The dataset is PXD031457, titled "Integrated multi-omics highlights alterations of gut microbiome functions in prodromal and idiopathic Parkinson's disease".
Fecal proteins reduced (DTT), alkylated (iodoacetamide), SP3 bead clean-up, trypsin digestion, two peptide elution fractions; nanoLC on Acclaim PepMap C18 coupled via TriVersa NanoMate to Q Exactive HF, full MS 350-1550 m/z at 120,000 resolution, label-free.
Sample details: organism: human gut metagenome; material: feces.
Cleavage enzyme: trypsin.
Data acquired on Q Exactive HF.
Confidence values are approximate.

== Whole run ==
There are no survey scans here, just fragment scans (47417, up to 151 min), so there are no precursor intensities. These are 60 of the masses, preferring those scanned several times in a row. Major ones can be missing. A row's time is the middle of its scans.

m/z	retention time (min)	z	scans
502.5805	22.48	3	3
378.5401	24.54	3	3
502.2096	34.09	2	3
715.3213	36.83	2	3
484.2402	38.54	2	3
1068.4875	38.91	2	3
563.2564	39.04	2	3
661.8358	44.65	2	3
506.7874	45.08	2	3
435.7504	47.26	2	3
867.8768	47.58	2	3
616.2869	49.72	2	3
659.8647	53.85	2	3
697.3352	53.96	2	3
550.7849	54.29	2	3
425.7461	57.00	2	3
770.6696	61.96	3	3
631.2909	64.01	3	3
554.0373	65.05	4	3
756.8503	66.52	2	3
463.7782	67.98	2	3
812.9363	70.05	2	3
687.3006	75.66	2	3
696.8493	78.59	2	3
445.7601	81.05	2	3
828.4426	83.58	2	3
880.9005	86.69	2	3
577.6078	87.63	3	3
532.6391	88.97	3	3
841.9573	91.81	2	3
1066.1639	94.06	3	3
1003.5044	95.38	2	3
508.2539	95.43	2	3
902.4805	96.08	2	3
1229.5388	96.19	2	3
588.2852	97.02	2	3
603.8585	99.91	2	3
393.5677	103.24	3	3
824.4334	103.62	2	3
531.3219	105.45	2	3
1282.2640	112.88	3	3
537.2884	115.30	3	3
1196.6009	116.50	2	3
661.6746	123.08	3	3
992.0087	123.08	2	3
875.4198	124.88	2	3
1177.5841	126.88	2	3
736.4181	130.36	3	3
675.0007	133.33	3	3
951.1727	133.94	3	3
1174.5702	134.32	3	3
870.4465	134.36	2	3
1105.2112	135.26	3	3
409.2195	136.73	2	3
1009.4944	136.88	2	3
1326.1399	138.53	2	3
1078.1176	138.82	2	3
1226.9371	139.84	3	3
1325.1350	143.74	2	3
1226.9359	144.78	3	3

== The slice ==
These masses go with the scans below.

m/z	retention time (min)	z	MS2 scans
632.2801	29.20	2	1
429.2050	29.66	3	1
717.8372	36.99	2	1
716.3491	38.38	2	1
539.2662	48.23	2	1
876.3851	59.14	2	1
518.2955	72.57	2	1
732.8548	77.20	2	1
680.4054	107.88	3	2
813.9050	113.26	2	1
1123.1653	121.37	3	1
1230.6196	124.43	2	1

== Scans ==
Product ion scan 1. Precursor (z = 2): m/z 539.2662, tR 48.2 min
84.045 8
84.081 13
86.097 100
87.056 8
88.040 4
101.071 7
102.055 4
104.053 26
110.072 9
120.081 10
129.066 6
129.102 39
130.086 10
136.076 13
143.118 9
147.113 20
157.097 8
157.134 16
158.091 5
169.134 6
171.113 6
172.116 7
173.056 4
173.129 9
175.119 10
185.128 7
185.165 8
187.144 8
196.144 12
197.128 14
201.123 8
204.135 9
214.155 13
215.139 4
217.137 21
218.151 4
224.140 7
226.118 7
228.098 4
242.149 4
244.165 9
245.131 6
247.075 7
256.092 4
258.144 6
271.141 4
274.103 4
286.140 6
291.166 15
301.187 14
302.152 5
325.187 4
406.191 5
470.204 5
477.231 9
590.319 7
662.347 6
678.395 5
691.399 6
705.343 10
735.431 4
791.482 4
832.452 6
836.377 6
Marked peaks: 147.113 = y1 +K | 204.135 = y2 +G | 291.166 = y3 +S | 406.191 = y4 +D | 477.231 = y5 +A | 590.319 = y6 +I | 705.343 = y7 +D | 836.377 = y8 +M | 242.149 = b2 +QI | 129.102 = y1-H2O | 130.086 = y1-NH3 | 224.140 = b2-H2O | 470.204 = b4-H2O | 101.071 = a1 | 214.155 = a2 | 256.092 = int. ADS-H2O | 274.103 = int. ADS | 84.045 = imm Q-NH3 | 84.081 = imm K-NH3 | 86.097 = imm L/I | 88.040 = imm D | 104.053 = imm M
Assignment: QIMDIADSGK
Probability correct: 99%

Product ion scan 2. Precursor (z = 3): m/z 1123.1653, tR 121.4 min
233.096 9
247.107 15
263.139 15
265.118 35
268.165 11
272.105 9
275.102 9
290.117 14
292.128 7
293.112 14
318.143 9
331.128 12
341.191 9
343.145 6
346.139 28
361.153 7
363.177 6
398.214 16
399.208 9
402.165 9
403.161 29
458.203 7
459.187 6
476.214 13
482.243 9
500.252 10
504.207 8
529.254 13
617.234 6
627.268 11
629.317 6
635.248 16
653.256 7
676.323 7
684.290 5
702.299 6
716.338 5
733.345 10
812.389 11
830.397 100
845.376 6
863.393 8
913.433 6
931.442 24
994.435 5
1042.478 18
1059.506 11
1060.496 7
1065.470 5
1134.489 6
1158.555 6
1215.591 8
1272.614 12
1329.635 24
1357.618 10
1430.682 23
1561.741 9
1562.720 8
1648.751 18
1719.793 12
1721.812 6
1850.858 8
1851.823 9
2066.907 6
Marked peaks: no assignments
Assignment: not identified

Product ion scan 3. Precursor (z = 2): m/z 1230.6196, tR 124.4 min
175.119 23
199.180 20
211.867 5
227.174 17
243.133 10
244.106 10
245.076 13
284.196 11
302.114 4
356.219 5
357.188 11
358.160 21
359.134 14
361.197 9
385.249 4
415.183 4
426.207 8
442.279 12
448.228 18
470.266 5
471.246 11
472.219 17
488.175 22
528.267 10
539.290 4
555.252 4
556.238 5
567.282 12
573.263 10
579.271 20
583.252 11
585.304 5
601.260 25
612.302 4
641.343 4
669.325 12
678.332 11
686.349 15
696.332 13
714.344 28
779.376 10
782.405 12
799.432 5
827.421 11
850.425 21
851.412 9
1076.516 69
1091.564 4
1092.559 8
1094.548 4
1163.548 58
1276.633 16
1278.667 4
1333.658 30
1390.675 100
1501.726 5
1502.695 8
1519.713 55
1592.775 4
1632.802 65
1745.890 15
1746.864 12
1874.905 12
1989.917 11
Marked peaks: 175.119 = y1 +R | 361.197 = y2 +W | 448.228 = y3 +S | 579.271 = y4 +M | 678.332 = y5 +V | 779.376 = y6 +T | 850.425 = y7 +A | 1076.516 = y9 +PE | 1163.548 = y10 +S | 1276.633 = y11 +L | 1333.658 = y12 +G | 1390.675 = y13 +G | 1519.713 = y14 +E | 1632.802 = y15 +L | 1745.890 = y16 +I | 1874.905 = y17 +E | 227.174 = b2 +II | 284.196 = b3 +G | 585.304 = b5 +WD | 714.344 = b6 +E | 827.421 = b7 +I | 1501.726 = y14-H2O | 1502.695 = y14-NH3 | 567.282 = b5-H2O | 696.332 = b6-H2O | 1278.667 = b12-H2O | 199.180 = a2 | 686.349 = a6 | 799.432 = a7 | 243.133 = int. EI | 244.106 = int. GW | 245.076 = int. DE | 302.114 = int. WD | 356.219 = int. EIL | 357.188 = int. IGW | 358.160 = int. DEI | 359.134 = int. GWD | 471.246 = int. DEIL | 472.219 = int. IGWD | 488.175 = int. GWDE
Assignment: IIGWDEILEGGLSPEATVMSWR isolated at M+1
Probability correct: 99%

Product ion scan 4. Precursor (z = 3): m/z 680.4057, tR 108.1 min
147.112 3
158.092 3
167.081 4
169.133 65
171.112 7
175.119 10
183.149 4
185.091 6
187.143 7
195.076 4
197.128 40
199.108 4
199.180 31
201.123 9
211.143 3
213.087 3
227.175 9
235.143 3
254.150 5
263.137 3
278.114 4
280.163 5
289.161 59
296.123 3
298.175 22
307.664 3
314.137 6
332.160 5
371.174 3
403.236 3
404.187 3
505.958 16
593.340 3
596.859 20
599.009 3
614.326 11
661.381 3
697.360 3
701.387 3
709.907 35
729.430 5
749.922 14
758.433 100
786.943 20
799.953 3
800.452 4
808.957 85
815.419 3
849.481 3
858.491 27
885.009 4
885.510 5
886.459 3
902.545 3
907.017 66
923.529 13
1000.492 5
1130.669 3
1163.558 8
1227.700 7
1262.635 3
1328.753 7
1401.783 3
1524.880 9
Marked peaks: 175.119 = y1 +R | 289.161 = y3 +GG | 404.187 = y4 +D | 614.326 = y6 +PL | 307.664 = y6++ | 923.529 = y9 +PLV | 596.859 = y11++ +LR | 661.381 = y12++ +E | 709.907 = y13++ +P | 758.433 = y14++ +P | 808.957 = y15++ +T | 858.491 = y16++ +V | 907.017 = y17++ +P | 227.175 = b2 +II | 158.092 = y1-NH3 | 1401.783 = y13-NH3 | 701.387 = y13-NH3++ | 749.922 = y14-NH3++ | 799.953 = y15-H2O++ | 849.481 = y16-H2O++ | 199.180 = a2 | 169.133 = int. PV-CO | 171.112 = int. TP-CO | 183.149 = int. IP-CO | 197.128 = int. PV | 199.108 = int. TP | 201.123 = int. VT | 211.143 = int. IP | 280.163 = int. PVT-H2O | 298.175 = int. PVT | 593.340 = int. PPELR | 800.452 = y15-H2O++ 13C
Assignment: IIPVTPPELRPLVPLDGGR
Probability correct: 99%

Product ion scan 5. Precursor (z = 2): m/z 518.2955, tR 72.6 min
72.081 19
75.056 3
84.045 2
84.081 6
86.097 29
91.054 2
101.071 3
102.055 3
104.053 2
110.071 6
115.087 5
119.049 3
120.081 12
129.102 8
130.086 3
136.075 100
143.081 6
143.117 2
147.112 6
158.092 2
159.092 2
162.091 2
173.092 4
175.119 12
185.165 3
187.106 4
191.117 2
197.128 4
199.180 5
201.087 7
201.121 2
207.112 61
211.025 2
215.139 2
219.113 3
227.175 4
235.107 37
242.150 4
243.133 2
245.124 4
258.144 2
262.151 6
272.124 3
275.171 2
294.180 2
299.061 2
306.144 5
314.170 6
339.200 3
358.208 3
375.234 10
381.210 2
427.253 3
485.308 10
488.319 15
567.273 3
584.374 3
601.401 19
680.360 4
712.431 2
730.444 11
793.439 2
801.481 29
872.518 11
Marked peaks: 175.119 = y1 +R | 262.151 = y2 +S | 375.234 = y3 +L | 488.319 = y4 +L | 601.401 = y5 +L | 730.444 = y6 +E | 801.481 = y7 +A | 872.518 = y8 +A | 235.107 = b2 +YA | 306.144 = b3 +A | 158.092 = y1-NH3 | 245.124 = y2-NH3 | 358.208 = y3-NH3 | 584.374 = y5-NH3 | 712.431 = y6-H2O | 207.112 = a2 | 115.087 = int. AA-CO | 143.081 = int. AA | 173.092 = int. AE-CO | 199.180 = int. LL-CO | 201.087 = int. AE | 201.121 = int. LS | 215.139 = int. EL-CO | 227.175 = int. LL | 243.133 = int. EL | 272.124 = int. AAE | 314.170 = int. AEL | 427.253 = int. AELL | 84.045 = imm E-H2O | 86.097 = imm L/I | 102.055 = imm E | 136.075 = imm Y
Assignment: YAAELLLSR
Probability correct: 99%

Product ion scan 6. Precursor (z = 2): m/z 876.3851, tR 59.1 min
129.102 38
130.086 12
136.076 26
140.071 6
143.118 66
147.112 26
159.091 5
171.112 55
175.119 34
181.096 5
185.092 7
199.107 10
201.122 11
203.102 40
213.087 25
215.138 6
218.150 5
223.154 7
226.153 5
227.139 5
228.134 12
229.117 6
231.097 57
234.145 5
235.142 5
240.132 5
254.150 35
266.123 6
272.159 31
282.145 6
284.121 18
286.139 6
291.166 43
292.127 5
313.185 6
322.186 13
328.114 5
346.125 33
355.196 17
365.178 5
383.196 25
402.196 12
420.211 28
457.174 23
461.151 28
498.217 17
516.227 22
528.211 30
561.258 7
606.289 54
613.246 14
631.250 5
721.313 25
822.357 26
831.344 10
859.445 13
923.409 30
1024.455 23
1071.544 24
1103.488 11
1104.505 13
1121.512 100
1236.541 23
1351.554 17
Marked peaks: 147.112 = y1 +K | 234.145 = y2 +S | 291.166 = y3 +G | 420.211 = y4 +E | 606.289 = y5 +W | 721.313 = y6 +D | 822.357 = y7 +T | 923.409 = y8 +T | 1024.455 = y9 +T | 1121.512 = y10 +P | 561.258 = y10++ | 1236.541 = y11 +D | 1351.554 = y12 +D | 171.112 = b2 +GL | 272.159 = b3 +T | 516.227 = b5 +ED | 631.250 = b6 +D | 129.102 = y1-H2O | 130.086 = y1-NH3 | 402.196 = y4-H2O | 1103.488 = y10-H2O | 254.150 = b3-H2O | 383.196 = b4-H2O | 498.217 = b5-H2O | 613.246 = b6-H2O | 143.118 = a2 | 181.096 = int. PT-H2O | 185.092 = int. DP-CO | 199.107 = int. PT | 203.102 = int. TT | 213.087 = int. DP | 215.138 = int. LT | 231.097 = int. TE | 328.114 = int. DDP | 346.125 = int. TED | 461.151 = int. TEDD | 159.091 = imm W
Assignment: GLTEDDPTTTDWEGSK
Probability correct: 99%

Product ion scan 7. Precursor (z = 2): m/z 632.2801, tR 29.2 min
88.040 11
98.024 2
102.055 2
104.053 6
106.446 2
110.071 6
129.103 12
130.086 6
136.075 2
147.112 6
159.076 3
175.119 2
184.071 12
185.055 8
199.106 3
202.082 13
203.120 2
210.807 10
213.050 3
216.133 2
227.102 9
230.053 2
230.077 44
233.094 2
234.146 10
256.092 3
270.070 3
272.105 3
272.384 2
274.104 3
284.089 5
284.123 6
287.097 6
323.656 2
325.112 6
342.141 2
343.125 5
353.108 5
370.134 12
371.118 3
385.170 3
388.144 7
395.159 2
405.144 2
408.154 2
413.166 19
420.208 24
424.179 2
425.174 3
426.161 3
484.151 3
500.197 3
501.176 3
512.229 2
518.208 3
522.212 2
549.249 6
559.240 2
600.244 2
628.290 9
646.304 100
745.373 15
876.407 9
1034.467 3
Marked peaks: 147.112 = y1 +K | 234.146 = y2 +S | 420.208 = y4 +GE | 549.249 = y5 +E | 646.304 = y6 +P | 323.656 = y6++ | 745.373 = y7 +V | 876.407 = y8 +M | 1034.467 = y10 +GT | 230.077 = b2 +ND | 287.097 = b3 +G | 388.144 = b4 +T | 129.103 = y1-H2O | 130.086 = y1-NH3 | 216.133 = y2-H2O | 628.290 = y6-H2O | 213.050 = b2-NH3 | 270.070 = b3-NH3 | 370.134 = b4-H2O | 371.118 = b4-NH3 | 501.176 = b5-H2O | 600.244 = b6-H2O | 202.082 = a2 | 159.076 = int. GT | 199.106 = int. PE-CO | 227.102 = int. PE | 233.094 = int. TM | 256.092 = int. DGT-H2O | 274.104 = int. DGT | 284.123 = int. PEG | 405.144 = int. DGTM | 413.166 = int. PEGE | 500.197 = int. PEGES | 88.040 = imm D | 102.055 = imm E | 104.053 = imm M
Assignment: NDGTMVPEGESK
Probability correct: 99%

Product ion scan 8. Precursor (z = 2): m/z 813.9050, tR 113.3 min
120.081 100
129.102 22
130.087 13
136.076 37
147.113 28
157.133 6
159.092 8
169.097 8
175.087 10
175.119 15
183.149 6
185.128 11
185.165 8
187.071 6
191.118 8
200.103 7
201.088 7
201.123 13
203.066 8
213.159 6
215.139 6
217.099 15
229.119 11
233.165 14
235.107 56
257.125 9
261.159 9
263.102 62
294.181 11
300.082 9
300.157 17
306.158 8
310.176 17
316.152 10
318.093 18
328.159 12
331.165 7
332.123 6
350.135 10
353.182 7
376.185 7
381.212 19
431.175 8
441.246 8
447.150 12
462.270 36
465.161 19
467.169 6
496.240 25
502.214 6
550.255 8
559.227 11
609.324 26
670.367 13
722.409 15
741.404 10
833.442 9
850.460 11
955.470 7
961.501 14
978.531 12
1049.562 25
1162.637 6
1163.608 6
Marked peaks: 147.113 = y1 +K | 310.176 = y2 +Y | 381.212 = y3 +A | 496.240 = y4 +D | 609.324 = y5 +L | 722.409 = y6 +I | 850.460 = y7 +Q | 978.531 = y8 +Q | 1049.562 = y9 +A | 1162.637 = y10 +L | 263.102 = b2 +FD | 350.135 = b3 +S | 465.161 = b4 +D | 129.102 = y1-H2O | 130.087 = y1-NH3 | 833.442 = y7-NH3 | 961.501 = y8-NH3 | 332.123 = b3-H2O | 447.150 = b4-H2O | 235.107 = a2 | 157.133 = int. LA-CO | 185.128 = int. LA | 187.071 = int. DA | 200.103 = int. AQ | 201.123 = int. DL-CO | 203.066 = int. DS | 229.119 = int. DL | 257.125 = int. QQ | 300.082 = int. DSD-H2O | 300.157 = int. DLA | 316.152 = int. SDL | 318.093 = int. DSD | 328.159 = int. AQQ | 431.175 = int. DSDL | 441.246 = int. LAQQ | 120.081 = imm F | 136.076 = imm Y
Assignment: FDSDLAQQILDAYK
Probability correct: 99%

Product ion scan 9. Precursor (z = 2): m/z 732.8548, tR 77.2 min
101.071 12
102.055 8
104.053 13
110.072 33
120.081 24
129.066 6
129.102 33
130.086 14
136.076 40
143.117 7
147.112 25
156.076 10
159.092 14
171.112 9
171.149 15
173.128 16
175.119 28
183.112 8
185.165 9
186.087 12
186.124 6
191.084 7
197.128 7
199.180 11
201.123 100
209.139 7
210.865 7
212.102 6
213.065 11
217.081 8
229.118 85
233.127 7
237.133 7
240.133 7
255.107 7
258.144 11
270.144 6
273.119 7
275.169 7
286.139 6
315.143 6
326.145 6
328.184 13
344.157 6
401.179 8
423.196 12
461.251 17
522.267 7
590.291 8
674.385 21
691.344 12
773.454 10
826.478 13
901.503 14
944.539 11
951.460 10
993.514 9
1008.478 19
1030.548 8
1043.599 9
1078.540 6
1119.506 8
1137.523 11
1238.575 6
Marked peaks: 175.119 = y1 +R | 674.385 = y6 | 773.454 = y7 +V | 901.503 = y8 +Q | 1030.548 = y9 +E | 273.119 = y2-NH3 | 191.084 = a2 | 101.071 = imm Q | 102.055 = imm E | 104.053 = imm M
Assignment: MSSEEQVSAILDR
Probability correct: 90%

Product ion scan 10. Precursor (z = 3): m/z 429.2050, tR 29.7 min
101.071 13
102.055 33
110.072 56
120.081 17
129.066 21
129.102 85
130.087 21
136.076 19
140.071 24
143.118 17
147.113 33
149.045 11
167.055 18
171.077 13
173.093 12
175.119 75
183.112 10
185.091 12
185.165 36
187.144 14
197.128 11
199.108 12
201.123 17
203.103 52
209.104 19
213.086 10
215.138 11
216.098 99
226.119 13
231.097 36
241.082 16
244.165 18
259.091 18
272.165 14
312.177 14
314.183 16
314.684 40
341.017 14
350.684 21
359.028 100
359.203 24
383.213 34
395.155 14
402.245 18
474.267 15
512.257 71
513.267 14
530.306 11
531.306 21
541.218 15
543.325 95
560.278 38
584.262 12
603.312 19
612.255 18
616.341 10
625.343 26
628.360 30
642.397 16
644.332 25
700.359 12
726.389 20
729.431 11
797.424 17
Marked peaks: 175.119 = y1 +R | 312.177 = y2 +H | 383.213 = y3 +A | 512.257 = y4 +E | 625.343 = y5 +I | 726.389 = y6 +T | 797.424 = y7 +A | 231.097 = b2 +TE | 584.262 = y10-NH3++ | 213.086 = b2-H2O | 203.103 = a2 | 102.055 = imm E | 110.072 = imm H
Assignment: TEEEATIEAHR
Probability correct: 99%

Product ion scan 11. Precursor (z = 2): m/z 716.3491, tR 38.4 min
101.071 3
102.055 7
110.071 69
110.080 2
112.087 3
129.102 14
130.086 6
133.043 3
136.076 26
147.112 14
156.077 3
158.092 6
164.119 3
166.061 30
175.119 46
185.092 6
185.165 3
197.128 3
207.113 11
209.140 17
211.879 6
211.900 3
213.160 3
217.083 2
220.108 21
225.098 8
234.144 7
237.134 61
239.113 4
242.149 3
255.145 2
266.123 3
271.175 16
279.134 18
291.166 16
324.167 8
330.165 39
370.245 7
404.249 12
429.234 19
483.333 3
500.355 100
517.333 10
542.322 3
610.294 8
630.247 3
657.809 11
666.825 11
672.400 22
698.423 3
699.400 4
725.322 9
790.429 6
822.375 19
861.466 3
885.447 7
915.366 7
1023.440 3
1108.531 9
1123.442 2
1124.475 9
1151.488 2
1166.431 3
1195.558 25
Marked peaks: 147.112 = y1 +K | 234.144 = y2 +S | 291.166 = y3 +G | 404.249 = y4 +L | 517.333 = y5 +I | 790.429 = y8 +TGD | 861.466 = y9 +A | 1108.531 = y11 +SC[+57.0215] | 1195.558 = y12 +S | 237.134 = b2 +VH | 324.167 = b3 +S | 915.366 = b9 | 129.102 = y1-H2O | 130.086 = y1-NH3 | 657.809 = y13-H2O++ | 209.140 = a2 | 110.071 = imm H | 133.043 = imm C(cam)
Assignment: VHSSC[+57.0215]ATGDILGSK
Probability correct: 99%

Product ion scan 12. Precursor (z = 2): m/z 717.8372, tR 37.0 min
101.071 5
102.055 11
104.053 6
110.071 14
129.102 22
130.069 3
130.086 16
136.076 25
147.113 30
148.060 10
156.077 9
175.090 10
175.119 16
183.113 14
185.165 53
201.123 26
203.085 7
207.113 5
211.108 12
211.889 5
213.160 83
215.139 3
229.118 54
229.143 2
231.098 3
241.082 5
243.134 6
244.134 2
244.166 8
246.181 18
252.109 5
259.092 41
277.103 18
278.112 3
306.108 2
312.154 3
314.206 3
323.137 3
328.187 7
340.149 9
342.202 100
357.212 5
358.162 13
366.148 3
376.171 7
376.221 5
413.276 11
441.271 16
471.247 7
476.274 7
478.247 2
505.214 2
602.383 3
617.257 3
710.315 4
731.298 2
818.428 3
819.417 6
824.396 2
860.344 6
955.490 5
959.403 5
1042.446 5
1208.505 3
Marked peaks: 147.113 = y1 +K | 246.181 = y2 +V | 476.274 = y4 +TE | 818.428 = y7 +NEV | 955.490 = y8 +H | 478.247 = y8++ | 203.085 = b2 +MA | 366.148 = b3 +Y | 617.257 = b5 +NH | 731.298 = b6 +N | 860.344 = b7 +E | 959.403 = b8 +V | 129.102 = y1-H2O | 130.086 = y1-NH3 | 357.212 = y3-H2O | 1042.446 = b9-H2O | 175.090 = a2 | 102.055 = imm E | 104.053 = imm M | 110.071 = imm H | 136.076 = imm Y
Assignment: MAYNHNEVTEVK
Probability correct: 99%

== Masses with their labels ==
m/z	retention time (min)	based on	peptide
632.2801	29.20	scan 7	NDGTMVPEGESK
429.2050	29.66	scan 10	TEEEATIEAHR
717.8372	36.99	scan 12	MAYNHNEVTEVK
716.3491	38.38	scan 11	VHSSC[+57.0215]ATGDILGSK
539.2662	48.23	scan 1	QIMDIADSGK
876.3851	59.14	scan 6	GLTEDDPTTTDWEGSK
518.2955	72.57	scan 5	YAAELLLSR
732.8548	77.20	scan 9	MSSEEQVSAILDR
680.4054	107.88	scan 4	IIPVTPPELRPLVPLDGGR
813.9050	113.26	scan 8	FDSDLAQQILDAYK
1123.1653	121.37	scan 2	unassigned
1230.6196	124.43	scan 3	IIGWDEILEGGLSPEATVMSWR isolated at M+1